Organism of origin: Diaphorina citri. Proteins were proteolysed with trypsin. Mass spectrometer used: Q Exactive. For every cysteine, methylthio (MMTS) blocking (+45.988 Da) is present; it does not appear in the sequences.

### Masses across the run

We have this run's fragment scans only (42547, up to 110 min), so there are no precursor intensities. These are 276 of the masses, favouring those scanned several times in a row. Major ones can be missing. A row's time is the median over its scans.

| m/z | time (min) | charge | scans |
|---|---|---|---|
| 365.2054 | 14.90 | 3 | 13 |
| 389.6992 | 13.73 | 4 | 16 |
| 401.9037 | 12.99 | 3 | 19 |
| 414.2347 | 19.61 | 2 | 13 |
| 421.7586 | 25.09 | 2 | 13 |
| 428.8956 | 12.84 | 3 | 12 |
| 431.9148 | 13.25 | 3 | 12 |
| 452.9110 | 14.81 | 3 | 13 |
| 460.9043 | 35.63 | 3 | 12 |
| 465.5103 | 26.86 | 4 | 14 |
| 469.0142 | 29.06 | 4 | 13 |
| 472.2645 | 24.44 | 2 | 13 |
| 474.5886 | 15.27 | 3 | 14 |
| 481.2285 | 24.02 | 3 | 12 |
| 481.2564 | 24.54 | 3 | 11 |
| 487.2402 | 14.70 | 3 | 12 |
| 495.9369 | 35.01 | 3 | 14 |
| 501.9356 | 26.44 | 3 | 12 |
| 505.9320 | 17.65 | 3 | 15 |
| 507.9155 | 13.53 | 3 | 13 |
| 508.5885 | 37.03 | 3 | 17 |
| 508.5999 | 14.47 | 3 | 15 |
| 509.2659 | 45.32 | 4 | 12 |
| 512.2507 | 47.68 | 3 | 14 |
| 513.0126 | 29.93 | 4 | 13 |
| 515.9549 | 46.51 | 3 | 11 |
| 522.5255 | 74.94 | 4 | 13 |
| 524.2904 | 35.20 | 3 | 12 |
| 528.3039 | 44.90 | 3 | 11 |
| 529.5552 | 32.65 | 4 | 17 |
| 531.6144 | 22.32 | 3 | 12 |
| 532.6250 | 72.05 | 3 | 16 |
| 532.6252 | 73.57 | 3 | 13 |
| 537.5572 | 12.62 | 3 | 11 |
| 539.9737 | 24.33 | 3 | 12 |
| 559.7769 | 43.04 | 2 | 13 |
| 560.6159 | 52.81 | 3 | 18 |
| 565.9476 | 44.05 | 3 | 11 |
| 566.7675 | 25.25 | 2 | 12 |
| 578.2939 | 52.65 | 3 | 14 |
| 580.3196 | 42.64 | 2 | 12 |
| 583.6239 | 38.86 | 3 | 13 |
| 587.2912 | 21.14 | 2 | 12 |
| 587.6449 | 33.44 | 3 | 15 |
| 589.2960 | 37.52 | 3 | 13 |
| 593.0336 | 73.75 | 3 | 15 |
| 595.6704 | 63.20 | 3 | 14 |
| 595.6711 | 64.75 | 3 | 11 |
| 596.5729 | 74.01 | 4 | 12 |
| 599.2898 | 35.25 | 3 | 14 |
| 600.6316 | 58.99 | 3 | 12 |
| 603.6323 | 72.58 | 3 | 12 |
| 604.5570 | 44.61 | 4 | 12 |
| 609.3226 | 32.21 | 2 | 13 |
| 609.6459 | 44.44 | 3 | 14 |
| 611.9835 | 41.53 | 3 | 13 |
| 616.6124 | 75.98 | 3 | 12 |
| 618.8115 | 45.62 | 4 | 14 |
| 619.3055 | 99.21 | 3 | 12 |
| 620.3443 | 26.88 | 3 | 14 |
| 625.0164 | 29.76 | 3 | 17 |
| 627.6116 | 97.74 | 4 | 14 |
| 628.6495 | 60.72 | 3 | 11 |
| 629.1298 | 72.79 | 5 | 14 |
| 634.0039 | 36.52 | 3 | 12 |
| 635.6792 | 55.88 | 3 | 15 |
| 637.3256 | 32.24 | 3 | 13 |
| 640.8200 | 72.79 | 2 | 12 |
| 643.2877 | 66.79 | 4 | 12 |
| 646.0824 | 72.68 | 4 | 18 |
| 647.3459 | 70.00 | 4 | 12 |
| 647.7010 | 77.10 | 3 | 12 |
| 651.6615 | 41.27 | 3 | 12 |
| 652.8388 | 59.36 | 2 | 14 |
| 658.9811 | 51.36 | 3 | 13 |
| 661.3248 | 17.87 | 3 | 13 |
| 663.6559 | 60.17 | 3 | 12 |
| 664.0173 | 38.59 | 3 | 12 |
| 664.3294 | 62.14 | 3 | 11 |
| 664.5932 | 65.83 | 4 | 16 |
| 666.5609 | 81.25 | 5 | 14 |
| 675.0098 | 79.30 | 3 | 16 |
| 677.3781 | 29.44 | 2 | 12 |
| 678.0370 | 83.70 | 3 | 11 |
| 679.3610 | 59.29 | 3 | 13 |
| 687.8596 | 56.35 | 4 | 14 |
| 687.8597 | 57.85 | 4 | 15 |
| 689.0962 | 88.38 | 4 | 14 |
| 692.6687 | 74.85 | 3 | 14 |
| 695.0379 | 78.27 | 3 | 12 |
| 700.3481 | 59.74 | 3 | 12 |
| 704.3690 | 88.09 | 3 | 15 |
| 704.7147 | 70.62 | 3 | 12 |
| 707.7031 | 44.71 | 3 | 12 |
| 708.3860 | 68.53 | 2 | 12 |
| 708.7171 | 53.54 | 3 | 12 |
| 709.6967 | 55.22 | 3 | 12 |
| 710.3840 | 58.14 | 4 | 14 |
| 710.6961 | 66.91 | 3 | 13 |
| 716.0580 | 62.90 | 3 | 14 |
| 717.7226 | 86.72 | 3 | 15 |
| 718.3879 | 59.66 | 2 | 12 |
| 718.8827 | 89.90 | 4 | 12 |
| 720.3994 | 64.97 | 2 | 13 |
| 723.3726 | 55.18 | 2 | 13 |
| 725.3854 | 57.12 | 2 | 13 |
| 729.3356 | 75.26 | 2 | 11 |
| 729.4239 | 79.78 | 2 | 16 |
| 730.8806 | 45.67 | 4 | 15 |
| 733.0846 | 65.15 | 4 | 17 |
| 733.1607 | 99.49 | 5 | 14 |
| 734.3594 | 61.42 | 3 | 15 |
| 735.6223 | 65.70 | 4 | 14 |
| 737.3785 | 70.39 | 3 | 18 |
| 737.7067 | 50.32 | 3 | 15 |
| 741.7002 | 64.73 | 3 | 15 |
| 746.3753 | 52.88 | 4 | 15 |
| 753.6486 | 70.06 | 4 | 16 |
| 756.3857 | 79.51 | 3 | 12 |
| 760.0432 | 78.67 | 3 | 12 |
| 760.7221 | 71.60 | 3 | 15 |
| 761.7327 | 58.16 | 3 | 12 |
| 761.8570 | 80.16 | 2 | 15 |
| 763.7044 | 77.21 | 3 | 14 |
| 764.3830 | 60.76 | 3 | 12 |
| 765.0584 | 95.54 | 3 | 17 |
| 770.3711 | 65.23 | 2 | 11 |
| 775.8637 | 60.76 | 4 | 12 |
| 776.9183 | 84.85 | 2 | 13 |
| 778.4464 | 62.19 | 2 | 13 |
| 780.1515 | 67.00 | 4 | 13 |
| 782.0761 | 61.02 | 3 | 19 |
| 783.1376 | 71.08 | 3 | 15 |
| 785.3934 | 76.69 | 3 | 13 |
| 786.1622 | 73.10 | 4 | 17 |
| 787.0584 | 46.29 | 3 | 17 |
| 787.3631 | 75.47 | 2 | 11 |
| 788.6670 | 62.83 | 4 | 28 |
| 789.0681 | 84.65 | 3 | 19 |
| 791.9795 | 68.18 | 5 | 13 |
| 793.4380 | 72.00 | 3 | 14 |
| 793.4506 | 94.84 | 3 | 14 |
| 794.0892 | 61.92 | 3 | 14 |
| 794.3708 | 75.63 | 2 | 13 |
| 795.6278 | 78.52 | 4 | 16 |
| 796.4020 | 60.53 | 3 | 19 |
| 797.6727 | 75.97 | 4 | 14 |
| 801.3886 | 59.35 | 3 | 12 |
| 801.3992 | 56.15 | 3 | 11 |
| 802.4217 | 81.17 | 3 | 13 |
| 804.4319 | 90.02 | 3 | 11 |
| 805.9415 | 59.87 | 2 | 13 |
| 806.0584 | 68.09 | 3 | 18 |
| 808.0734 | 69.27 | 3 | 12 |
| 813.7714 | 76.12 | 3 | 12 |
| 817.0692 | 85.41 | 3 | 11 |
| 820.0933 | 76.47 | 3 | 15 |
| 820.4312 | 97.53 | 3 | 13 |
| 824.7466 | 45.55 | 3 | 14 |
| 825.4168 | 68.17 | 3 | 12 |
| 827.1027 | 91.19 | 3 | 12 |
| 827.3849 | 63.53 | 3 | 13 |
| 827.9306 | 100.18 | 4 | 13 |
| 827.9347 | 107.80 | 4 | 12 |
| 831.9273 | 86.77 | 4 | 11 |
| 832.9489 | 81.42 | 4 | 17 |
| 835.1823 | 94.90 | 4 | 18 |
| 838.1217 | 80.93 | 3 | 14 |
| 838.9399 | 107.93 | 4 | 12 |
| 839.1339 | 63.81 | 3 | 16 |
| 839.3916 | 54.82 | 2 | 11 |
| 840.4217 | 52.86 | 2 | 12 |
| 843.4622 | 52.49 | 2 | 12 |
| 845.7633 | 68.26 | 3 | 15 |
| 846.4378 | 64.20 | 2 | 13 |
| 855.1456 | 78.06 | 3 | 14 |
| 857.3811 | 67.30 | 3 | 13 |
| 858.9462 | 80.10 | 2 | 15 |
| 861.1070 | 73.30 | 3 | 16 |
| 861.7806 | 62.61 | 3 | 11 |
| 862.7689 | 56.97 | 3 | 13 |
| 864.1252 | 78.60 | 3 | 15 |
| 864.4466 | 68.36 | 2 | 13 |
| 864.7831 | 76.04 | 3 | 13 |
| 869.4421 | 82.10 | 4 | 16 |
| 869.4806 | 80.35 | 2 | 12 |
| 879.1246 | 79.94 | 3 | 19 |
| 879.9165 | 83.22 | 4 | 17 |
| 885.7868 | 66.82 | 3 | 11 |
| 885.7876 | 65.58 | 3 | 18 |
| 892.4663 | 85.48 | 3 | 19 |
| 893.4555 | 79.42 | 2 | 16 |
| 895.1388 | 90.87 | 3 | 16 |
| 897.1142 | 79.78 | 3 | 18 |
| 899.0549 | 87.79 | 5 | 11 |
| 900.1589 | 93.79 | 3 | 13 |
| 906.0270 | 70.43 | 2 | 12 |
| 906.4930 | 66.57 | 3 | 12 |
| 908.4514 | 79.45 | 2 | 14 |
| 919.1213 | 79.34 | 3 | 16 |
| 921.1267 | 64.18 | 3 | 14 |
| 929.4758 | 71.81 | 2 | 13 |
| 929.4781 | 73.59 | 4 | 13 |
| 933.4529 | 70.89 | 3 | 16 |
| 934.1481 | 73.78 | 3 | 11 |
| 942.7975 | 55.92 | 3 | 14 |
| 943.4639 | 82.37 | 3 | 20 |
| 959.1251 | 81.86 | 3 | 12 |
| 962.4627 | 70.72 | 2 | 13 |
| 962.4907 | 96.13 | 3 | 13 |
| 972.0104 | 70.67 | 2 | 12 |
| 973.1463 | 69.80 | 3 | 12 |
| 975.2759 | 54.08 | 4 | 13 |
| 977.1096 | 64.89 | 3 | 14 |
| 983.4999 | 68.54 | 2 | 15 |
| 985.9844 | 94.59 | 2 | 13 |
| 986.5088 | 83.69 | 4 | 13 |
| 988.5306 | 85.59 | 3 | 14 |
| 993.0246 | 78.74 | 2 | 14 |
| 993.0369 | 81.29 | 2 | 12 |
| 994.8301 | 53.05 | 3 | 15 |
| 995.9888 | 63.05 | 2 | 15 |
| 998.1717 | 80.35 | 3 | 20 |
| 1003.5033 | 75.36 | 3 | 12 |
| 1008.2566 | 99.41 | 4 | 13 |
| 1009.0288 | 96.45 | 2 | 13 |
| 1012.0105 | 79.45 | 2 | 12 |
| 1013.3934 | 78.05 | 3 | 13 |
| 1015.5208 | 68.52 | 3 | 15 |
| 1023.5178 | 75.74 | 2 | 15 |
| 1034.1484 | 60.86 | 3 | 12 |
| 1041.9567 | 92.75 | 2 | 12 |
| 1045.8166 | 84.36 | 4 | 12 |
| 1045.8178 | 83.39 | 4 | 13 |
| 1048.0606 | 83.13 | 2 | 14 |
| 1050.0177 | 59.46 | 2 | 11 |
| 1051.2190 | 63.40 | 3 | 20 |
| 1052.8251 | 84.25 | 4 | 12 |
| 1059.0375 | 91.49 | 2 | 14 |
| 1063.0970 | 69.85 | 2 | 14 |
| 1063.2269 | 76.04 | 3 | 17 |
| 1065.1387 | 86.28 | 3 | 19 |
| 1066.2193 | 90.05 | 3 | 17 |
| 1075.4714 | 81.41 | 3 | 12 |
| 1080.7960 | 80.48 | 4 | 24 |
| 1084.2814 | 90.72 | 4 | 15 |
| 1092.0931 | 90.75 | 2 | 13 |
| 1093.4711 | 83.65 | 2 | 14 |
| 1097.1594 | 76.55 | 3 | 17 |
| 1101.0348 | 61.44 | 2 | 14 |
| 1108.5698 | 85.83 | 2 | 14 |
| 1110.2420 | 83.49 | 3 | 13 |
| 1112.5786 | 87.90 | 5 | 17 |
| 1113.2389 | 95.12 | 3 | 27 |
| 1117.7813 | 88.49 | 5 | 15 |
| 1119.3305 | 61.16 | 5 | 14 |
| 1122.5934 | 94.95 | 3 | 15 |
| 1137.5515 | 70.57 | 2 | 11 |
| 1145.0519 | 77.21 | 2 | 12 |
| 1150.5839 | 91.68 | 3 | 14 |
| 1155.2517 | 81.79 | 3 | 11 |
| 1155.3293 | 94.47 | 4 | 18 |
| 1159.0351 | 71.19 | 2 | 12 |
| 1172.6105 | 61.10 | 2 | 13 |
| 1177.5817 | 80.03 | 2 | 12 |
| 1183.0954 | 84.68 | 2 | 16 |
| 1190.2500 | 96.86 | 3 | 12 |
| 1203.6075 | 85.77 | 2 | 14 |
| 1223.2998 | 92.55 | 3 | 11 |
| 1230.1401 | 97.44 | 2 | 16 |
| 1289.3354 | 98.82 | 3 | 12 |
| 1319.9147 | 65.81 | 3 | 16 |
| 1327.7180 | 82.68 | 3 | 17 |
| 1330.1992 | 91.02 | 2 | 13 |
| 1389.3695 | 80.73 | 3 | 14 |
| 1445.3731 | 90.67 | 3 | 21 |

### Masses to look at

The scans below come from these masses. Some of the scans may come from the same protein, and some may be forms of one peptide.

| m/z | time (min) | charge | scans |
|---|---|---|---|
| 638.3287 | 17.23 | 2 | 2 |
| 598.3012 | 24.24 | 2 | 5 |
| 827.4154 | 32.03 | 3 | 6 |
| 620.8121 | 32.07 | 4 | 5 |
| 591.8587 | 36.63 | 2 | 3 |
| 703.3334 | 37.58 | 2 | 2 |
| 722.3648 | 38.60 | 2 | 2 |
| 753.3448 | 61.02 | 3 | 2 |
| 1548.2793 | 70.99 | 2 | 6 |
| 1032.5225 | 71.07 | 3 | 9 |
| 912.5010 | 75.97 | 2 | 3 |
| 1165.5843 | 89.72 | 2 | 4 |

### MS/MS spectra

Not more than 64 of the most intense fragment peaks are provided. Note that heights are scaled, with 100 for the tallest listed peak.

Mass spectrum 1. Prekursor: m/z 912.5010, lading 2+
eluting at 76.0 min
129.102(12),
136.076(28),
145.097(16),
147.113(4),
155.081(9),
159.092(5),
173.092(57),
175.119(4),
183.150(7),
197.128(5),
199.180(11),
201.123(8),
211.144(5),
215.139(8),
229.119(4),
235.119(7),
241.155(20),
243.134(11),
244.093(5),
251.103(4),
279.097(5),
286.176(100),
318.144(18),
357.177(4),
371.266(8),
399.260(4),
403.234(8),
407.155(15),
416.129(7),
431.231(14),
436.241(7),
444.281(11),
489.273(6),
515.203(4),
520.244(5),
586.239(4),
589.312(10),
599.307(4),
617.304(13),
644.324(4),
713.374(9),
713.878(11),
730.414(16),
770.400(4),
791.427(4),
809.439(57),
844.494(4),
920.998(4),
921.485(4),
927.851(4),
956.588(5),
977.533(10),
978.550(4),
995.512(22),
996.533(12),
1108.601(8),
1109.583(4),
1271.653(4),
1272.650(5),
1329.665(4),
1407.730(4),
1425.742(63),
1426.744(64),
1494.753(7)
Top hit: TALIPGYLWPLYSTTK
Chance of being right: 0.99
Runners-up: nothing close
Source protein: 15-hydroxyprostaglandin dehydrogenase [NAD(+)] (LOC103508305, A0A1S4EAP3)
Explained peaks:
  129.10 y1-H2O
  136.08 imm(Y)
  145.10 a2
  147.11 y1
  155.08 b2-H2O
  159.09 imm(W)
  173.09 b2
  183.15 internal IP-CO
  211.14 internal IP
  251.10 internal YS
  286.18 b3
  318.14 internal PGY
  371.27 a4
  399.26 b4
  431.23 internal IPGY
  436.24 y4
  599.31 y5
  617.30 internal PGYLW
  713.37 y12^2
  713.88 y12^2 M+1
  791.43 y7-H2O
  809.44 y7
  995.51 y8
  1108.60 y9
  1407.73 y12-H2O
  1425.74 y12
  1426.74 y12 M+1

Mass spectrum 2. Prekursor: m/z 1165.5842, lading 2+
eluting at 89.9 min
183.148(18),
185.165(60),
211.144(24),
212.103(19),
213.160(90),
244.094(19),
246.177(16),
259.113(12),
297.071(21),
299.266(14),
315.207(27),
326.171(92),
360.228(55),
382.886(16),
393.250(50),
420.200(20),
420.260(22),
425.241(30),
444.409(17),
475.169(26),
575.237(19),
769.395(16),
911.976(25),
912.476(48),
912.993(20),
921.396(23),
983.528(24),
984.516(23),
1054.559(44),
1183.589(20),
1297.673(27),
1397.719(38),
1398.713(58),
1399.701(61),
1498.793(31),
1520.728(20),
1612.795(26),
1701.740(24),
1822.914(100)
Top hit: VLFCPLDVTNQASFENIFVK
Chance of being right: 0.90
Runners-up: nothing close
Source protein: 15-hydroxyprostaglandin dehydrogenase [NAD(+)] (LOC103508305, A0A1S4EAP3)
Explained peaks:
  185.17 a2
  213.16 b2
  246.18 y2
  326.17 internal PLD
  360.23 b3
  393.25 y3
  425.24 internal PLDV
  475.17 internal CPLD
  983.53 y8
  1054.56 y9
  1397.72 y12
  1398.71 y12 M+1

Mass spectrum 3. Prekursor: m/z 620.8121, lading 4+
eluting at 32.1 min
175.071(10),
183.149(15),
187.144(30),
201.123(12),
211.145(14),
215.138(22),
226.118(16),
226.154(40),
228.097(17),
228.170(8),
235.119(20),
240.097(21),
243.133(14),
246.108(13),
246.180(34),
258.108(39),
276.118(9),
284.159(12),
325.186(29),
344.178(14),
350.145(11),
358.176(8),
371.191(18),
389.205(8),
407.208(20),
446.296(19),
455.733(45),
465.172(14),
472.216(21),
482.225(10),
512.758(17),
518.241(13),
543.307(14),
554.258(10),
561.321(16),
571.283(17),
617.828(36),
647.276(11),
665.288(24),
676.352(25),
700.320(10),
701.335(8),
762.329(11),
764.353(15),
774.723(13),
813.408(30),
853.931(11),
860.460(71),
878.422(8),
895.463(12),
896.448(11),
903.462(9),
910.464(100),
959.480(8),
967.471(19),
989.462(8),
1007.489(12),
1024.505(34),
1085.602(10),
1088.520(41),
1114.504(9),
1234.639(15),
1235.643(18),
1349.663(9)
Top hit: SASSTLEVNKNDPLNPHDDTVVK
Chance of being right: 0.99
Runners-up: nothing close
Source protein: DNA-directed RNA polymerase II subunit RPB1-like (LOC103520562, A0A1S3DKT0)
Explained peaks:
  175.07 internal SS
  183.15 internal PL-CO
  201.12 internal TV
  211.15 internal PL
  215.14 y4-NH3^2
  228.10 b3-H2O
  228.17 y2-H2O
  235.12 internal PH
  243.13 internal LE
  246.11 b3
  246.18 y2
  258.11 internal SST-H2O
  276.12 internal SST
  325.19 internal PLN
  344.18 internal TLE
  350.15 internal PHD
  389.21 internal SSTL
  407.21 y7^2
  446.30 y4
  455.73 y8^2
  465.17 internal PHDD
  472.22 internal NKND
  512.76 y9^2
  543.31 y5-H2O
  561.32 y5
  617.83 y11^2
  665.29 internal PHDDTV
  676.35 y6
  774.72 y21^3
  813.41 y7
  910.46 y8
  967.47 y17^2
  1007.49 y9-NH3
  1024.51 y9
  1234.64 y11
  1235.64 y11 M+1
  1349.66 y12

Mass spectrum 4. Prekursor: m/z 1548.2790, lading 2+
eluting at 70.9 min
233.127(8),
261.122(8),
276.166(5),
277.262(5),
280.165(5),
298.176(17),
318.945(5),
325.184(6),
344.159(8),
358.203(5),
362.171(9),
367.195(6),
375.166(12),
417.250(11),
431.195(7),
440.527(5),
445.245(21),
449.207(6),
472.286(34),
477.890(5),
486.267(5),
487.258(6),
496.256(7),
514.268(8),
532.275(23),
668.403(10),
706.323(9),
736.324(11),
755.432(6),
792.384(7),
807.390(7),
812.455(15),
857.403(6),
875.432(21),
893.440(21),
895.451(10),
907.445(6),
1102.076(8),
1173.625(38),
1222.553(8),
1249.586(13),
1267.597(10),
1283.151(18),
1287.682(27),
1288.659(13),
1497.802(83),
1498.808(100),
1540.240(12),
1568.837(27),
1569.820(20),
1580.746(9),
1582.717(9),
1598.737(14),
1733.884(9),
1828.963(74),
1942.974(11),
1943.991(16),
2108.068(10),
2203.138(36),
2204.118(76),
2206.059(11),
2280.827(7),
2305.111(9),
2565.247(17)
Top hit: SPLFSPYTPYNPYAPINPYTGSPVPVTR
Chance of being right: 0.99
Runners-up: nothing close
Source protein: DNA-directed RNA polymerase II subunit RPB1-like (LOC103520562, A0A1S3DKT0)
Explained peaks:
  233.13 internal PY-CO
  261.12 internal PY
  276.17 y2
  280.17 b3-H2O
  298.18 b3
  325.18 internal PIN
  344.16 internal PYT-H2O
  358.20 y3-NH3
  362.17 internal PYT
  375.17 internal PYN
  417.25 a4
  445.25 b4
  472.29 y4
  514.27 b5-H2O
  532.28 b5
  668.40 y6
  706.32 internal PYNPYA
  736.32 internal PYTPYN
  755.43 y7
  792.38 b7
  812.46 y8
  875.43 b8-H2O
  893.44 b8
  1102.08 y20^2
  1173.63 y11
  1249.59 b11-H2O
  1267.60 b11
  1287.68 y12
  1497.80 y14
  1498.81 y14 M+1
  1568.84 y15
  1580.75 b14-H2O
  1598.74 b14
  1828.96 y17
  1942.97 y18
  1943.99 y18 M+1
  2203.14 y20

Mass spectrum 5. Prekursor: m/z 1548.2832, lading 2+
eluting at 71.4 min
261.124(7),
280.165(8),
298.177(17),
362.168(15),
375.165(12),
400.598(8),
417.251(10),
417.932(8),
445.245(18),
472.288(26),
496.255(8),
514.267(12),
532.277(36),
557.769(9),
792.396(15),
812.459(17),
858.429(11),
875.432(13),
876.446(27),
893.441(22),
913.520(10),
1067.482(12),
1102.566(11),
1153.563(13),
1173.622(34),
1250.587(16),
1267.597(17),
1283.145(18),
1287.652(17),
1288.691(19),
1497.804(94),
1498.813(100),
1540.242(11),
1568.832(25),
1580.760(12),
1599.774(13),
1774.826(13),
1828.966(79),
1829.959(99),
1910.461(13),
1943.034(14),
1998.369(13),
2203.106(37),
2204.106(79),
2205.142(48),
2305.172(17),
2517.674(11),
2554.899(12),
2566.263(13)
The same precursor as scan 4. Shared peaks include scan 4's b11, y4, y8, y11, y14, y15, y17 and y20.
Top hit: SPLFSPYTPYNPYAPINPYTGSPVPVTR
Chance of being right: 0.99
Runners-up: nothing close
Source protein: DNA-directed RNA polymerase II subunit RPB1-like (LOC103520562, A0A1S3DKT0)
Explained peaks:
  261.12 internal PY
  280.17 b3-H2O
  298.18 b3
  375.17 internal PYN
  417.25 a4
  445.25 b4
  472.29 y4
  514.27 b5-H2O
  532.28 b5
  792.40 b7
  812.46 y8
  875.43 b8-H2O
  893.44 b8
  913.52 y9
  1153.56 b10
  1173.62 y11
  1250.59 b11-NH3
  1267.60 b11
  1287.65 y12
  1497.80 y14
  1498.81 y14 M+1
  1568.83 y15
  1580.76 b14-H2O
  1828.97 y17
  1829.96 y17 M+1
  1943.03 y18
  2203.11 y20
  2204.11 y20 M+1

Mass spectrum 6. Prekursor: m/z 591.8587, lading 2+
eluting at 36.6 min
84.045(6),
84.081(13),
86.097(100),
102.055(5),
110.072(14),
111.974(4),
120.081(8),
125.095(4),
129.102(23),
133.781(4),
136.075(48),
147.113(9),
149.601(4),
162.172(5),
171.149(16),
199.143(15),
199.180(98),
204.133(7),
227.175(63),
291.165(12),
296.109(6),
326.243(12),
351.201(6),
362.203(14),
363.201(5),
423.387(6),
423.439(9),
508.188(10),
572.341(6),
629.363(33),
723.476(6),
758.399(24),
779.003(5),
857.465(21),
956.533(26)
Top hit: IIVVEGPIASGK
Chance of being right: 0.99
Runners-up: nothing close
Source protein: NADH dehydrogenase [ubiquinone] 1 alpha subcomplex subunit 10, mitochondrial (LOC103517007, A0A1S3DEA4)
Explained peaks:
  84.05 imm(E-H2O)
  84.08 imm(K-NH3)
  86.10 imm(L/I)
  102.06 imm(E)
  129.10 y1-H2O
  147.11 y1
  171.15 internal VV-CO
  199.14 internal VV
  199.18 a2
  204.13 y2
  227.18 b2
  291.17 y3
  326.24 b3
  362.20 y4
  572.34 y6
  629.36 y7
  758.40 y8
  857.47 y9
  956.53 y10

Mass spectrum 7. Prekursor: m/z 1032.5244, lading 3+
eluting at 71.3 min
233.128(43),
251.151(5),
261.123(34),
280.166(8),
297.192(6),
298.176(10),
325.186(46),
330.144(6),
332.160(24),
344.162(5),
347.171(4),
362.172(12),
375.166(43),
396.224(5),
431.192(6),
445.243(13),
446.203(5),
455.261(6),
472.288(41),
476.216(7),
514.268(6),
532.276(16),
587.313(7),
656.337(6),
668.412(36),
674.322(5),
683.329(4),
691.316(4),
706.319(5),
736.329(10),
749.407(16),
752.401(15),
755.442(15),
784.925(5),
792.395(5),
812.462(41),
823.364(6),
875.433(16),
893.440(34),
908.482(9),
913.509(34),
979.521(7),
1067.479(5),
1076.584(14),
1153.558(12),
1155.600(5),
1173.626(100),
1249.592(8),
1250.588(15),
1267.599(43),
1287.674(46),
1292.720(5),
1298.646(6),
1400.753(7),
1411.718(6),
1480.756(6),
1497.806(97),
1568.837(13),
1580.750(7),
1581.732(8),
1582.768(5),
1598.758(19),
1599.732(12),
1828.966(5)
The same neutral mass as scan 5, in a different charge state and at about the same time. Recurring here: scan 5's y4, y8, y9, y11, y12, y14, y15 and y17.
Top hit: SPLFSPYTPYNPYAPINPYTGSPVPVTR
Chance of being right: 0.99
Runners-up: nothing close
Source protein: DNA-directed RNA polymerase II subunit RPB1-like (LOC103520562, A0A1S3DKT0)
Explained peaks:
  233.13 internal PY-CO
  261.12 internal PY
  280.17 b3-H2O
  298.18 b3
  325.19 internal PIN
  332.16 internal FSP
  344.16 internal PYT-H2O
  362.17 internal PYT
  375.17 internal PYN
  396.22 internal APIN
  445.24 b4
  446.20 internal NPYA
  455.26 y4-NH3
  472.29 y4
  476.22 internal TPYN
  514.27 b5-H2O
  532.28 b5
  587.31 y11^2
  656.34 internal PYAPIN
  668.41 y6
  706.32 internal PYNPYA
  736.33 internal PYTPYN
  749.41 y14^2
  755.44 y7
  784.93 y15^2
  792.40 b7
  812.46 y8
  875.43 b8-H2O
  893.44 b8
  913.51 y9
  1153.56 b10
  1173.63 y11
  1249.59 b11-H2O
  1267.60 b11
  1287.67 y12
  1400.75 y13
  1497.81 y14
  1568.84 y15
  1580.75 b14-H2O
  1581.73 b14-NH3
  1598.76 b14
  1828.97 y17

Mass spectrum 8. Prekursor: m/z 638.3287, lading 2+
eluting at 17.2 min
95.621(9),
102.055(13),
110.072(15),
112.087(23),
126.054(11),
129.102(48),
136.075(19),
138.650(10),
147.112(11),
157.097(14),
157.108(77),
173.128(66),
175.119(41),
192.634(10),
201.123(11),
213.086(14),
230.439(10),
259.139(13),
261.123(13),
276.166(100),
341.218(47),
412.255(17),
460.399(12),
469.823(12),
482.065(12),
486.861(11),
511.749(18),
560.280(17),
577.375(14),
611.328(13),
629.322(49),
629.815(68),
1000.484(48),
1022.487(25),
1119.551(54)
Top hit: RPPPYPYETR
Chance of being right: 0.99
Runners-up: nothing close
Source protein: NADH dehydrogenase [ubiquinone] 1 alpha subcomplex subunit 10, mitochondrial (LOC103517007, A0A1S3DEA4)
Explained peaks:
  102.06 imm(E)
  112.09 imm(R-NH3)
  136.08 imm(Y)
  157.11 y1-H2O
  175.12 y1
  259.14 y2-NH3
  261.12 internal PY
  276.17 y2
  511.75 y8^2
  560.28 y9^2
  611.33 b5
  629.32 parent-H2O^2
  629.82 parent-NH3^2
  1000.48 b8
  1022.49 y8
  1119.55 y9

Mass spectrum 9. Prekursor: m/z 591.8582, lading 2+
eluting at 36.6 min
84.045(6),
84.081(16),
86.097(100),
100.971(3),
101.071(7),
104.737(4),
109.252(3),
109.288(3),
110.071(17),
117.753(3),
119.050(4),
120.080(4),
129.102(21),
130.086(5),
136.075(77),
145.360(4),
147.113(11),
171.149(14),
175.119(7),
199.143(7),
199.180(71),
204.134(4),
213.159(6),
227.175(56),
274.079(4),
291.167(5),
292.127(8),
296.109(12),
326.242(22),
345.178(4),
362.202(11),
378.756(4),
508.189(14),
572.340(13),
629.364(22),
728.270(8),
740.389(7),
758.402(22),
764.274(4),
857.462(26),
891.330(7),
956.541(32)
Same precursor as scan 6 and at about the same time. The peaks in common include that scan's y1, y2, y3, y4, y6, y7, y8 and y10.
Top hit: IIVVEGPIASGK
Chance of being right: 0.99
Runners-up: nothing close
Source protein: NADH dehydrogenase [ubiquinone] 1 alpha subcomplex subunit 10, mitochondrial (LOC103517007, A0A1S3DEA4)
Explained peaks:
  84.05 imm(E-H2O)
  84.08 imm(K-NH3)
  86.10 imm(L/I)
  129.10 y1-H2O
  130.09 y1-NH3
  147.11 y1
  171.15 internal VV-CO
  199.14 internal VV
  199.18 a2
  204.13 y2
  213.16 internal IV
  227.18 b2
  291.17 y3
  326.24 b3
  345.18 y4-NH3
  362.20 y4
  572.34 y6
  629.36 y7
  740.39 y8-H2O
  758.40 y8
  956.54 y10

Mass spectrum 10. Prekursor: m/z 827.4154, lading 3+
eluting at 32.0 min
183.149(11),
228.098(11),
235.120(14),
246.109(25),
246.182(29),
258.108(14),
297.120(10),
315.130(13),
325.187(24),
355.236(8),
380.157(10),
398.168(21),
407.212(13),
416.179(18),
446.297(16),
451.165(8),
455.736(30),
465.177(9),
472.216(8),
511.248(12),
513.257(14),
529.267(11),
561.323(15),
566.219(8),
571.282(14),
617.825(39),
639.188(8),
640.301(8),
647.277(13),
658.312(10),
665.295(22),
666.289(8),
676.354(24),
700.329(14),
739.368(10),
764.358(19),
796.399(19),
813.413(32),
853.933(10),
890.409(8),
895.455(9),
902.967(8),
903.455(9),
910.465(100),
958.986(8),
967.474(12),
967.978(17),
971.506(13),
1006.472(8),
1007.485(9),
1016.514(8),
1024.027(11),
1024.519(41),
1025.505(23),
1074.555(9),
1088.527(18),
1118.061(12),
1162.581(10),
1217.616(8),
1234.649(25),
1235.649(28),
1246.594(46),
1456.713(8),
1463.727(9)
Same neutral mass as scan 3, at another charge and at about the same time. The peaks in common include that scan's y7, y7^2, y8, y8^2, y9, y11, y11^2 and y17^2.
Top hit: SASSTLEVNKNDPLNPHDDTVVK
Chance of being right: 0.99
Runners-up: nothing close
Source protein: DNA-directed RNA polymerase II subunit RPB1-like (LOC103520562, A0A1S3DKT0)
Explained peaks:
  228.10 b3-H2O
  235.12 internal PH
  246.11 b3
  246.18 y2
  315.13 b4-H2O
  325.19 internal PLN
  407.21 y7^2
  416.18 b5-H2O
  446.30 y4
  455.74 y8^2
  465.18 internal PHDD
  472.22 internal NKND
  529.27 b6-H2O
  561.32 y5
  566.22 internal PHDDT
  617.83 y11^2
  658.31 b7-H2O
  665.30 internal PHDDTV
  676.35 y6
  796.40 y14^2
  813.41 y7
  902.97 y16^2
  910.47 y8
  958.99 y17-NH3^2
  967.47 y17^2
  967.98 y17^2 M+1
  1007.49 y9-NH3
  1024.03 y18^2
  1024.52 y9
  1074.56 y19^2
  1118.06 y20^2
  1217.62 y11-NH3
  1234.65 y11
  1235.65 y11 M+1
  1246.59 b12
  1456.71 b14
  1463.73 y13

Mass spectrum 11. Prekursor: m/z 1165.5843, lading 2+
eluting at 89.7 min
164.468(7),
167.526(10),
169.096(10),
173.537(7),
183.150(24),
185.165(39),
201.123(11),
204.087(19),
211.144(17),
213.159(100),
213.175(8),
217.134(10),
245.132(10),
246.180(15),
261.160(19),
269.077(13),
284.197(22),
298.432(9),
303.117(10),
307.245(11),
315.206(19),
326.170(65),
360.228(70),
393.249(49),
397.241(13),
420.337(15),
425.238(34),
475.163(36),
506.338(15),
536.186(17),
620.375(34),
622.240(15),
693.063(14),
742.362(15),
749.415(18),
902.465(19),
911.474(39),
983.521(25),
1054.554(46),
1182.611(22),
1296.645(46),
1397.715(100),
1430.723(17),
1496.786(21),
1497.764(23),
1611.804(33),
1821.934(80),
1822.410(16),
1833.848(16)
The same precursor as scan 2 and at about the same time. Recurring here: that scan's b2, b3, y2, y3, y8, y9 and y12.
Top hit: VLFCPLDVTNQASFENIFVK
Chance of being right: 0.99
Runners-up: nothing close
Source protein: 15-hydroxyprostaglandin dehydrogenase [NAD(+)] (LOC103508305, A0A1S4EAP3)
Explained peaks:
  183.15 internal PL-CO
  185.17 a2
  201.12 internal VT
  211.14 internal PL
  213.16 b2
  246.18 y2
  261.16 internal LF
  326.17 internal PLD
  360.23 b3
  393.25 y3
  425.24 internal PLDV
  506.34 y4
  620.38 y5
  749.42 y6
  902.47 y16-H2O^2
  911.47 y16^2
  983.52 y8
  1054.55 y9
  1182.61 y10
  1296.65 y11
  1397.72 y12
  1496.79 y13
  1611.80 y14
  1821.93 y16

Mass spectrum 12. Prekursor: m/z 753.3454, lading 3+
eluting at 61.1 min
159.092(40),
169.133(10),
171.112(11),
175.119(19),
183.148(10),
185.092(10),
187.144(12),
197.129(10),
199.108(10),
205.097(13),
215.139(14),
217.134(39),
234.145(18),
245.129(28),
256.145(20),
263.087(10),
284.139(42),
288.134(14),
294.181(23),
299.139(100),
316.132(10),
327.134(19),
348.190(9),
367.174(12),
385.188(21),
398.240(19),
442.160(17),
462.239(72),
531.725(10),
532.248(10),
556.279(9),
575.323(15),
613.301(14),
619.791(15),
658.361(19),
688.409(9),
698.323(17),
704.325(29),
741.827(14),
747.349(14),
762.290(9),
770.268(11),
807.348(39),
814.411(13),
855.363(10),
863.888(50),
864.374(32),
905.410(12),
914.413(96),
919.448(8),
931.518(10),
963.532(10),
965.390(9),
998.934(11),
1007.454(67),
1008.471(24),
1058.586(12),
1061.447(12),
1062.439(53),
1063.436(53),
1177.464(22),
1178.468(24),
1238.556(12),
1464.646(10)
Top hit: FPWTLMEDTEDRFNQNSK
Chance of being right: 0.99
Runners-up: nothing close
Source protein: NADH dehydrogenase [ubiquinone] 1 alpha subcomplex subunit 10, mitochondrial (LOC103517007, A0A1S3DEA4)
Explained peaks:
  159.09 imm(W)
  217.13 a2
  234.15 y2
  245.13 b2
  348.19 y3
  367.17 internal PWT-H2O
  385.19 internal PWT
  532.25 b4
  619.79 y10^2
  704.33 y17^3
  741.83 y12^2
  747.35 parent-H2O^3
  807.35 y13^2
  855.36 y14-NH3^2
  863.89 y14^2
  905.41 b7
  914.41 y15^2
  998.93 y16-NH3^2
  1007.45 y16^2
  1008.47 y8
  1238.56 y10
  1464.65 y12-H2O
Likely also present: YYDPTTCGFDFK (2+, m/z 751.80): y2 294.18, b2 327.13, b3 442.16, y4 556.28, y5 613.30, y6 762.29, y9 1061.45

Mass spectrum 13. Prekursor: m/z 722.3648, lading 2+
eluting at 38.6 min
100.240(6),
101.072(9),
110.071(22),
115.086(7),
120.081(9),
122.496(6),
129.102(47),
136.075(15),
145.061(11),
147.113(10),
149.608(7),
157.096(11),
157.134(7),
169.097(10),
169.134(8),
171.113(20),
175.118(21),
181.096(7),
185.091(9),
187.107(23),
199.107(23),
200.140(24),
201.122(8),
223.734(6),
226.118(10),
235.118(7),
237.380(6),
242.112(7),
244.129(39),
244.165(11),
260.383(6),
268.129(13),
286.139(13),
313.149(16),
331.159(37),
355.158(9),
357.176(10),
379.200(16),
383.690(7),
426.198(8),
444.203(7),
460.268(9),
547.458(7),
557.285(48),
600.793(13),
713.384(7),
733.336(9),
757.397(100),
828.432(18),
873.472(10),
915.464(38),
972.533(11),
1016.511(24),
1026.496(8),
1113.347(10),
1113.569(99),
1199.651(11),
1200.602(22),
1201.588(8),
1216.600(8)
Top hit: SGVSPTSAPAEWVR
Chance of being right: 0.99
Runners-up: nothing close
Source protein: Epidermal growth factor receptor kinase substrate 8 (LOC103517601, A0A1S3DFT6)
Explained peaks:
  129.10 internal GV-CO
  145.06 b2
  157.10 internal GV
  169.10 internal AP
  171.11 internal PT-CO
  175.12 y1
  181.10 internal PT-H2O
  185.09 internal SP
  187.11 internal VS
  199.11 internal PT
  226.12 b3-H2O
  244.13 b3
  268.13 internal SPT-H2O
  286.14 internal SPT
  313.15 b4-H2O
  331.16 b4
  357.18 internal PTSA
  460.27 y3
  557.29 y10^2
  757.40 y6
  828.43 y7
  915.46 y8
  1016.51 y9
  1113.57 y10
  1200.60 y11

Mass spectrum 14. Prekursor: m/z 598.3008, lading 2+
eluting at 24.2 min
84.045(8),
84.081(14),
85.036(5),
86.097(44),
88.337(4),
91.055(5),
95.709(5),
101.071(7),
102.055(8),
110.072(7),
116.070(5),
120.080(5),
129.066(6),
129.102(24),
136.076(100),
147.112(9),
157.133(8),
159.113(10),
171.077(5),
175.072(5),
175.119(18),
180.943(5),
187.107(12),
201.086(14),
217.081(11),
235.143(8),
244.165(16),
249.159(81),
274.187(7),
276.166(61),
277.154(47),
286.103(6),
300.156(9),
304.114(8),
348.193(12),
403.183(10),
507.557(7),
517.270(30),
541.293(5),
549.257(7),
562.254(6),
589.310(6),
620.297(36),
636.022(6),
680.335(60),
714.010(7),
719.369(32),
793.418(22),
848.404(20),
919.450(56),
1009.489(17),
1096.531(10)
Top hit: YLAEVATGDTR
Chance of being right: 0.99
Runners-up: nothing close
Source protein: 14-3-3 protein zeta (LOC103519225, A0A1S4ENF6)
Explained peaks:
  84.05 imm(E-H2O)
  86.10 imm(L/I)
  102.06 imm(E)
  136.08 imm(Y)
  175.12 y1
  201.09 internal AE
  217.08 internal DT
  249.16 a2
  276.17 y2
  277.15 b2
  300.16 internal AEV
  348.19 b3
  549.26 y5
  620.30 y6
  719.37 y7
  848.40 y8
  919.45 y9

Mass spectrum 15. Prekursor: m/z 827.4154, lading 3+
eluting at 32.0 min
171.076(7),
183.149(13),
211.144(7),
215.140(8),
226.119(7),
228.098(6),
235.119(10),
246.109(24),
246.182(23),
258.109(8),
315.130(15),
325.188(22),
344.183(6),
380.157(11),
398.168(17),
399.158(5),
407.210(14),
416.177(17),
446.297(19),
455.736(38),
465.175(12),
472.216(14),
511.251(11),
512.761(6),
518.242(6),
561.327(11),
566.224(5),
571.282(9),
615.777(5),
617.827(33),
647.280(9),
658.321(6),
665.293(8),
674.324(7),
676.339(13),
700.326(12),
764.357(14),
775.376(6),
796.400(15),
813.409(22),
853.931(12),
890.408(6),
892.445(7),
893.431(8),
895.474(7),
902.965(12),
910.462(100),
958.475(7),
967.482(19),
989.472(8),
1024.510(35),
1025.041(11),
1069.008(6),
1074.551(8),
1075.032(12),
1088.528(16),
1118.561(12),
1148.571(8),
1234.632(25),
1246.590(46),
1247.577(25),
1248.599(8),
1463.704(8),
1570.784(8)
Same precursor as scan 10 and at about the same time. Shared peaks include that scan's y9, y11, y11^2, y13, y14^2, y16^2, y17^2 and y19^2.
Top hit: SASSTLEVNKNDPLNPHDDTVVK
Chance of being right: 0.99
Runners-up: nothing close
Source protein: DNA-directed RNA polymerase II subunit RPB1-like (LOC103520562, A0A1S3DKT0)
Explained peaks:
  183.15 internal PL-CO
  211.14 internal PL
  215.14 y4-NH3^2
  228.10 b3-H2O
  235.12 internal PH
  246.11 b3
  246.18 y2
  315.13 b4-H2O
  325.19 internal PLN
  344.18 internal TLE
  407.21 y7^2
  416.18 b5-H2O
  446.30 y4
  455.74 y8^2
  465.18 internal PHDD
  472.22 internal NKND
  512.76 y9^2
  561.33 y5
  566.22 internal PHDDT
  617.83 y11^2
  665.29 internal PHDDTV
  674.32 internal PLNPHD
  676.34 y6
  775.38 b8
  796.40 y14^2
  813.41 y7
  892.45 y8-H2O
  893.43 y8-NH3
  902.97 y16^2
  910.46 y8
  958.48 y17-H2O^2
  967.48 y17^2
  1024.51 y9
  1074.55 y19^2
  1234.63 y11
  1246.59 b12
  1463.70 y13
  1570.78 b15

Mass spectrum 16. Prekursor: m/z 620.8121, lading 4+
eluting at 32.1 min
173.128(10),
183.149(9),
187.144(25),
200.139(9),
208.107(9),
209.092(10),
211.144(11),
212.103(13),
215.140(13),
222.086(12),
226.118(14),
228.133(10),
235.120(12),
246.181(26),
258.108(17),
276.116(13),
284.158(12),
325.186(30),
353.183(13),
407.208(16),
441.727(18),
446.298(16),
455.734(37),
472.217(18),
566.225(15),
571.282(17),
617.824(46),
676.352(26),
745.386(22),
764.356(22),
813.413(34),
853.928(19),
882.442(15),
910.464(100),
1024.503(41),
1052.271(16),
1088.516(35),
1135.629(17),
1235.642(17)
Same precursor as scan 3 and at about the same time. The peaks in common include that scan's y4, y6, y7, y7^2, y8, y8^2, y9 and y11^2.
Top hit: SASSTLEVNKNDPLNPHDDTVVK
Chance of being right: 0.90
Runners-up: nothing close
Source protein: DNA-directed RNA polymerase II subunit RPB1-like (LOC103520562, A0A1S3DKT0)
Explained peaks:
  173.13 y3^2
  183.15 internal PL-CO
  200.14 internal LN-CO
  211.14 internal PL
  212.10 internal NP
  215.14 y4-NH3^2
  228.13 internal LN
  235.12 internal PH
  246.18 y2
  325.19 internal PLN
  407.21 y7^2
  446.30 y4
  455.73 y8^2
  472.22 internal NKND
  617.82 y11^2
  676.35 y6
  813.41 y7
  910.46 y8
  1024.50 y9

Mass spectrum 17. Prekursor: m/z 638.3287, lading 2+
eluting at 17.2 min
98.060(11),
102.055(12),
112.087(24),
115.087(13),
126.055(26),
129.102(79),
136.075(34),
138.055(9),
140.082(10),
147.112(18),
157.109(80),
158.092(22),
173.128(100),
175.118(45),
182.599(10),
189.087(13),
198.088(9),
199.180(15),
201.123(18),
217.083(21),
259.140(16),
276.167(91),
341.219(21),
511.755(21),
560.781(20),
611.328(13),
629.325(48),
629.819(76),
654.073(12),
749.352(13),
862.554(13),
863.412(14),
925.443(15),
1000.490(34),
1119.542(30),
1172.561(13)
Same precursor as scan 8 and at about the same time. Shared peaks include scan 8's b5, b8, y1, y2, y8^2 and y9.
Top hit: RPPPYPYETR
Chance of being right: 0.99
Runners-up: nothing close
Source protein: NADH dehydrogenase [ubiquinone] 1 alpha subcomplex subunit 10, mitochondrial (LOC103517007, A0A1S3DEA4)
Explained peaks:
  102.06 imm(E)
  112.09 imm(R-NH3)
  136.08 imm(Y)
  157.11 y1-H2O
  158.09 y1-NH3
  175.12 y1
  259.14 y2-NH3
  276.17 y2
  511.76 y8^2
  611.33 b5
  629.33 parent-H2O^2
  629.82 parent-NH3^2
  925.44 y7
  1000.49 b8
  1119.54 y9

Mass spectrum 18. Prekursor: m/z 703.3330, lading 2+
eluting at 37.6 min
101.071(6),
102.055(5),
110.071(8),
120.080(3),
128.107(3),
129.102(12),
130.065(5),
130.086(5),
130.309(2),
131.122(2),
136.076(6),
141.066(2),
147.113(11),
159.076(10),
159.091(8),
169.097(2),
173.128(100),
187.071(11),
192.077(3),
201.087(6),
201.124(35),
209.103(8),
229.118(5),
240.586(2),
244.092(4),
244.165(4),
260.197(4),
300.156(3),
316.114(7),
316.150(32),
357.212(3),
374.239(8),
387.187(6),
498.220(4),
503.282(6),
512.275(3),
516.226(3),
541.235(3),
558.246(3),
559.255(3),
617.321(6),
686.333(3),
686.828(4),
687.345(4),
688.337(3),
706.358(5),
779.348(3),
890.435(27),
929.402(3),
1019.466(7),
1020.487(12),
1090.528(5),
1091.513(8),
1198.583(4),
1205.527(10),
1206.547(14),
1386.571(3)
Top hit: SLDAEWSNENLK
Chance of being right: 0.99
Runners-up: nothing close
Source protein: NADH dehydrogenase [ubiquinone] 1 alpha subcomplex subunit 10, mitochondrial (LOC103517007, A0A1S3DEA4)
Explained peaks:
  102.06 imm(E)
  129.10 y1-H2O
  130.09 y1-NH3
  147.11 y1
  159.08 internal DA-CO
  159.09 imm(W)
  173.13 a2
  187.07 internal DA
  201.09 internal AE
  201.12 b2
  229.12 internal LD
  244.09 internal NE
  260.20 y2
  300.16 internal LDA
  316.11 internal DAE
  316.15 b3
  357.21 y3-NH3
  374.24 y3
  387.19 b4
  498.22 b5-H2O
  503.28 y4
  516.23 b5
  617.32 y5
  890.44 y7

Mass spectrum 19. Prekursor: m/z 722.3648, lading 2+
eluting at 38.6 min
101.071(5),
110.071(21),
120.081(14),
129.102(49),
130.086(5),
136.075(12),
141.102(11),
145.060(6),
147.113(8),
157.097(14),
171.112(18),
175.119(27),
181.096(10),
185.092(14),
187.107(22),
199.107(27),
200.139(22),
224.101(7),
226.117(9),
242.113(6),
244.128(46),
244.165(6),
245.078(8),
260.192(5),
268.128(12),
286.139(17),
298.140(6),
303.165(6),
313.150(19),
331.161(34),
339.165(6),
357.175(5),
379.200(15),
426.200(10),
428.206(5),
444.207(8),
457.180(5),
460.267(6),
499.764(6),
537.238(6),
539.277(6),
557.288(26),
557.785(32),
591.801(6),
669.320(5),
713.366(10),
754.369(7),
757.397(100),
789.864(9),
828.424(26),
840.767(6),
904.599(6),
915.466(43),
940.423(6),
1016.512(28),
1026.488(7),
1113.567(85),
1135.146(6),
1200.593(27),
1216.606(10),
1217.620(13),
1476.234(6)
Same precursor as scan 13 and at about the same time. The peaks in common include that scan's y3, y6, y7, y8, y9, y10, y10^2 and y11.
Top hit: SGVSPTSAPAEWVR
Chance of being right: 0.99
Runners-up: nothing close
Source protein: Epidermal growth factor receptor kinase substrate 8 (LOC103517601, A0A1S3DFT6)
Explained peaks:
  129.10 internal GV-CO
  145.06 b2
  157.10 internal GV
  171.11 internal PT-CO
  175.12 y1
  181.10 internal PT-H2O
  185.09 internal SP
  187.11 internal VS
  199.11 internal PT
  226.12 b3-H2O
  244.13 b3
  268.13 internal SPT-H2O
  286.14 internal SPT
  298.14 internal PAE
  303.17 a4
  313.15 b4-H2O
  331.16 b4
  357.18 internal PTSA
  428.21 b5
  460.27 y3
  557.29 y10^2
  557.79 y10^2 M+1
  591.80 y11-H2O^2
  669.32 b8-H2O
  713.37 parent-H2O^2
  757.40 y6
  828.42 y7
  915.47 y8
  1016.51 y9
  1113.57 y10
  1200.59 y11

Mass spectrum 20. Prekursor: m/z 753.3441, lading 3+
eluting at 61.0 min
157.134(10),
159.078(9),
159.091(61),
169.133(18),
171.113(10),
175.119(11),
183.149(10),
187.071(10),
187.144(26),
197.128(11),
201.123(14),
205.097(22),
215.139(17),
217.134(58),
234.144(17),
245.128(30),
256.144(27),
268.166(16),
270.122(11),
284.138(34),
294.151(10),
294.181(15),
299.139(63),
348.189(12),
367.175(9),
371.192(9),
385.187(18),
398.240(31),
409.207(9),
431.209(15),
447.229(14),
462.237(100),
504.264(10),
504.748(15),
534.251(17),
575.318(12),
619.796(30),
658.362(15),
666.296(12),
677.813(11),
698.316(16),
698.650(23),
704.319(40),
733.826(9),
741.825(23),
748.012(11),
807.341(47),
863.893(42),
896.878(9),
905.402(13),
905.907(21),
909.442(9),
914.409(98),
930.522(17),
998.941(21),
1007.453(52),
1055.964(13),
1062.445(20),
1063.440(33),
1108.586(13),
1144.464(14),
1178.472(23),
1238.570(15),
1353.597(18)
Same precursor as scan 12 and at about the same time. Shared peaks include that scan's y10, y10^2, y12^2, y13^2, y14^2, y15^2, y16^2 and y17^3.
Top hit: FPWTLMEDTEDRFNQNSK
Chance of being right: 0.99
Runners-up: nothing close
Source protein: NADH dehydrogenase [ubiquinone] 1 alpha subcomplex subunit 10, mitochondrial (LOC103517007, A0A1S3DEA4)
Explained peaks:
  159.09 imm(W)
  187.14 internal TL-CO
  197.13 internal TL-H2O
  215.14 internal TL
  217.13 a2
  234.14 y2
  245.13 b2
  256.14 internal PW-CO
  284.14 internal PW
  348.19 y3
  367.18 internal PWT-H2O
  385.19 internal PWT
  431.21 b3
  447.23 y7^2
  504.75 y8^2
  619.80 y10^2
  704.32 y17^3
  741.83 y12^2
  807.34 y13^2
  863.89 y14^2
  905.40 y15-H2O^2
  905.91 y15-NH3^2
  914.41 y15^2
  998.94 y16-NH3^2
  1007.45 y16^2
  1055.96 y17^2
  1238.57 y10
  1353.60 y11

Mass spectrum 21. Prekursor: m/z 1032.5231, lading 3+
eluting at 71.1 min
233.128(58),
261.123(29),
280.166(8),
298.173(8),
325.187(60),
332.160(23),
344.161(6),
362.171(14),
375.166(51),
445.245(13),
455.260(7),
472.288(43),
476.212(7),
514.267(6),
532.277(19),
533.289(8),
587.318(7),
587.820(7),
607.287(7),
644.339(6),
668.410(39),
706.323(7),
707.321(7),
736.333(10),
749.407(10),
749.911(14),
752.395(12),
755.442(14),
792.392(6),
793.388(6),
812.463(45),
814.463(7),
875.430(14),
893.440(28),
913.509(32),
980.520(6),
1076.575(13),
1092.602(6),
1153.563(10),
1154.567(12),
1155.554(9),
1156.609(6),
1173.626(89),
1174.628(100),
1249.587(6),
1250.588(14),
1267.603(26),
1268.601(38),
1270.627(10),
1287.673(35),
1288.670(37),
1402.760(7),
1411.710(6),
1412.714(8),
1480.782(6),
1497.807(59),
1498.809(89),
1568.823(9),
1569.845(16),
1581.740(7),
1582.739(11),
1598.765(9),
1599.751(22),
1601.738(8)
The same precursor as scan 7 and at about the same time. The peaks in common include that scan's y7, y8, y9, y11, y11^2, y12, y14 and y14^2.
Top hit: SPLFSPYTPYNPYAPINPYTGSPVPVTR
Chance of being right: 0.99
Runners-up: nothing close
Source protein: DNA-directed RNA polymerase II subunit RPB1-like (LOC103520562, A0A1S3DKT0)
Explained peaks:
  233.13 internal PY-CO
  261.12 internal PY
  280.17 b3-H2O
  298.17 b3
  325.19 internal PIN
  332.16 internal FSP
  344.16 internal PYT-H2O
  362.17 internal PYT
  375.17 internal PYN
  445.25 b4
  455.26 y4-NH3
  472.29 y4
  476.21 internal TPYN
  514.27 b5-H2O
  532.28 b5
  587.32 y11^2
  587.82 y11^2 M+1
  644.34 y12^2
  668.41 y6
  706.32 internal PYNPYA
  736.33 internal PYTPYN
  749.41 y14^2
  749.91 y14^2 M+1
  755.44 y7
  792.39 b7
  793.39 b7 M+1
  812.46 y8
  875.43 b8-H2O
  893.44 b8
  913.51 y9
  1076.58 y10
  1153.56 b10
  1154.57 b10 M+1
  1156.61 y11-NH3
  1173.63 y11
  1174.63 y11 M+1
  1249.59 b11-H2O
  1267.60 b11
  1268.60 b11 M+1
  1287.67 y12
  1288.67 y12 M+1
  1480.78 y14-NH3
  1497.81 y14
  1498.81 y14 M+1
  1581.74 b14-NH3
  1582.74 b14-NH3 M+1
  1598.77 b14

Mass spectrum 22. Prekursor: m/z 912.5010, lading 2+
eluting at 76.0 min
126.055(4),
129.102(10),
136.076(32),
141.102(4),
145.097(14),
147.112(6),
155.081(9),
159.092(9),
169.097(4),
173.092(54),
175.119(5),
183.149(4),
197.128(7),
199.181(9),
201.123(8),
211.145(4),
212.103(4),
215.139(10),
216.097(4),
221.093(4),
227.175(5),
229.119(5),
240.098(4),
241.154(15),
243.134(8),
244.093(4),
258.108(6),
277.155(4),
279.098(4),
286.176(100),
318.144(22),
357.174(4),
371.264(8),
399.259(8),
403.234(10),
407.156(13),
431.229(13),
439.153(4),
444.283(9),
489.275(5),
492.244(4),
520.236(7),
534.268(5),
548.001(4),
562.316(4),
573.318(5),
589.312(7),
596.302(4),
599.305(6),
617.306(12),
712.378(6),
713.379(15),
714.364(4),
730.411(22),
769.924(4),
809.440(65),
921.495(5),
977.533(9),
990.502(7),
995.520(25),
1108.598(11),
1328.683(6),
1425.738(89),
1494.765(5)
The same precursor as scan 1 and at about the same time. Shared peaks include that scan's b4, y1, y5, y7, y8, y9, y12 and y12^2.
Top hit: TALIPGYLWPLYSTTK
Chance of being right: 0.99
Runners-up: nothing close
Source protein: 15-hydroxyprostaglandin dehydrogenase [NAD(+)] (LOC103508305, A0A1S4EAP3)
Explained peaks:
  129.10 y1-H2O
  136.08 imm(Y)
  145.10 a2
  147.11 y1
  155.08 b2-H2O
  159.09 imm(W)
  173.09 b2
  183.15 internal IP-CO
  199.18 internal LI-CO
  211.15 internal IP
  221.09 internal GY
  227.18 internal LI
  277.16 internal YL
  286.18 b3
  318.14 internal PGY
  371.26 a4
  399.26 b4
  431.23 internal IPGY
  599.31 y5
  617.31 internal PGYLW
  713.38 y12^2
  714.36 internal PGYLWP
  769.92 y13^2
  809.44 y7
  995.52 y8
  1108.60 y9
  1328.68 y11
  1425.74 y12

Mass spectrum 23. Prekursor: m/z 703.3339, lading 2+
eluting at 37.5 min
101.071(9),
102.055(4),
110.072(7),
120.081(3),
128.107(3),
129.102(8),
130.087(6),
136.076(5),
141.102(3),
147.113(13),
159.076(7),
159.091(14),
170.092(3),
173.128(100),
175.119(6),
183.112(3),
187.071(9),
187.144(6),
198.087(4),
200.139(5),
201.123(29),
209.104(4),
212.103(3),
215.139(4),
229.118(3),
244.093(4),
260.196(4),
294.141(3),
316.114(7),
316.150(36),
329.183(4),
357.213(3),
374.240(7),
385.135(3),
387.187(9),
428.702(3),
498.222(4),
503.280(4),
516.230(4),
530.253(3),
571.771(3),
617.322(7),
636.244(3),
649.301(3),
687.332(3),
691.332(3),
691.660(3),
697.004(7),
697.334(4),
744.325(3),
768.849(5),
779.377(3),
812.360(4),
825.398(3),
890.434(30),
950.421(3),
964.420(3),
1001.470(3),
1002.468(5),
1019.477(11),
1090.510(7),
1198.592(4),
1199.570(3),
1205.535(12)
Same precursor as scan 18 and at about the same time. Recurring here: scan 18's b4, b5, y1, y2, y3, y4, y5 and y7.
Top hit: SLDAEWSNENLK
Chance of being right: 0.99
Runners-up: nothing close
Source protein: NADH dehydrogenase [ubiquinone] 1 alpha subcomplex subunit 10, mitochondrial (LOC103517007, A0A1S3DEA4)
Explained peaks:
  102.06 imm(E)
  129.10 y1-H2O
  130.09 y1-NH3
  147.11 y1
  159.08 internal DA-CO
  159.09 imm(W)
  173.13 a2
  183.11 b2-H2O
  187.07 internal DA
  201.12 b2
  229.12 internal LD
  244.09 internal NE
  260.20 y2
  316.11 internal DAE
  316.15 b3
  357.21 y3-NH3
  374.24 y3
  387.19 b4
  498.22 b5-H2O
  503.28 y4
  516.23 b5
  617.32 y5
  687.33 y6-NH3
  890.43 y7
  1001.47 y8-H2O
  1019.48 y8
  1090.51 y9
  1205.54 y10

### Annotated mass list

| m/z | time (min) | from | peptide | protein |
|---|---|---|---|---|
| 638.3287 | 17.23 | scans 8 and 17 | RPPPYPYETR | NADH dehydrogenase [ubiquinone] 1 alpha subcomplex subunit 10, mitochondrial (A0A1S3DEA4) |
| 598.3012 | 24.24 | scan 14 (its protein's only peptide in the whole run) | YLAEVATGDTR | 14-3-3 protein zeta (A0A1S4ENF6) (rests on one peptide) |
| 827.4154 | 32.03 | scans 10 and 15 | SASSTLEVNKNDPLNPHDDTVVK | DNA-directed RNA polymerase II subunit RPB1-like (A0A1S3DKT0) |
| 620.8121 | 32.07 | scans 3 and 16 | SASSTLEVNKNDPLNPHDDTVVK | DNA-directed RNA polymerase II subunit RPB1-like (A0A1S3DKT0) |
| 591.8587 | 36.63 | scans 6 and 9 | IIVVEGPIASGK | NADH dehydrogenase [ubiquinone] 1 alpha subcomplex subunit 10, mitochondrial (A0A1S3DEA4) |
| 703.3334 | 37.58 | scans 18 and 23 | SLDAEWSNENLK | NADH dehydrogenase [ubiquinone] 1 alpha subcomplex subunit 10, mitochondrial (A0A1S3DEA4) |
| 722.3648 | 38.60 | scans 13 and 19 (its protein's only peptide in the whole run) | SGVSPTSAPAEWVR | Epidermal growth factor receptor kinase substrate 8 (A0A1S3DFT6) (rests on one peptide) |
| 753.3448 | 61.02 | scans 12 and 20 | FPWTLMEDTEDRFNQNSK | NADH dehydrogenase [ubiquinone] 1 alpha subcomplex subunit 10, mitochondrial (A0A1S3DEA4) |
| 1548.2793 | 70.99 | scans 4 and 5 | SPLFSPYTPYNPYAPINPYTGSPVPVTR | DNA-directed RNA polymerase II subunit RPB1-like (A0A1S3DKT0) |
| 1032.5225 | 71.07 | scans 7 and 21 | SPLFSPYTPYNPYAPINPYTGSPVPVTR | DNA-directed RNA polymerase II subunit RPB1-like (A0A1S3DKT0) |
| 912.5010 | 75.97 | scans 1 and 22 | TALIPGYLWPLYSTTK | 15-hydroxyprostaglandin dehydrogenase [NAD(+)] (A0A1S4EAP3) |
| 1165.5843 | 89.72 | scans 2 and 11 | VLFCPLDVTNQASFENIFVK | 15-hydroxyprostaglandin dehydrogenase [NAD(+)] (A0A1S4EAP3) |

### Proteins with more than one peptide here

- Scans 1, 2, 11 and 22: 2 peptides of 15-hydroxyprostaglandin dehydrogenase [NAD(+)] (LOC103508305, A0A1S4EAP3). These scans cover residues 98-117 and 182-197 of its 298 residues.
- Scans 3, 4, 5, 7, 10, 15, 16 and 21: 2 peptides of DNA-directed RNA polymerase II subunit RPB1-like (LOC103520562, A0A1S3DKT0). These scans cover residues 25-47 and 122-149 of its 152 residues.
- Scans 6, 8, 9, 12, 17, 18, 20 and 23: 4 peptides of NADH dehydrogenase [ubiquinone] 1 alpha subcomplex subunit 10, mitochondrial (LOC103517007, A0A1S3DEA4). These scans cover residues 40-49, 53-82 and 116-127 of its 395 residues.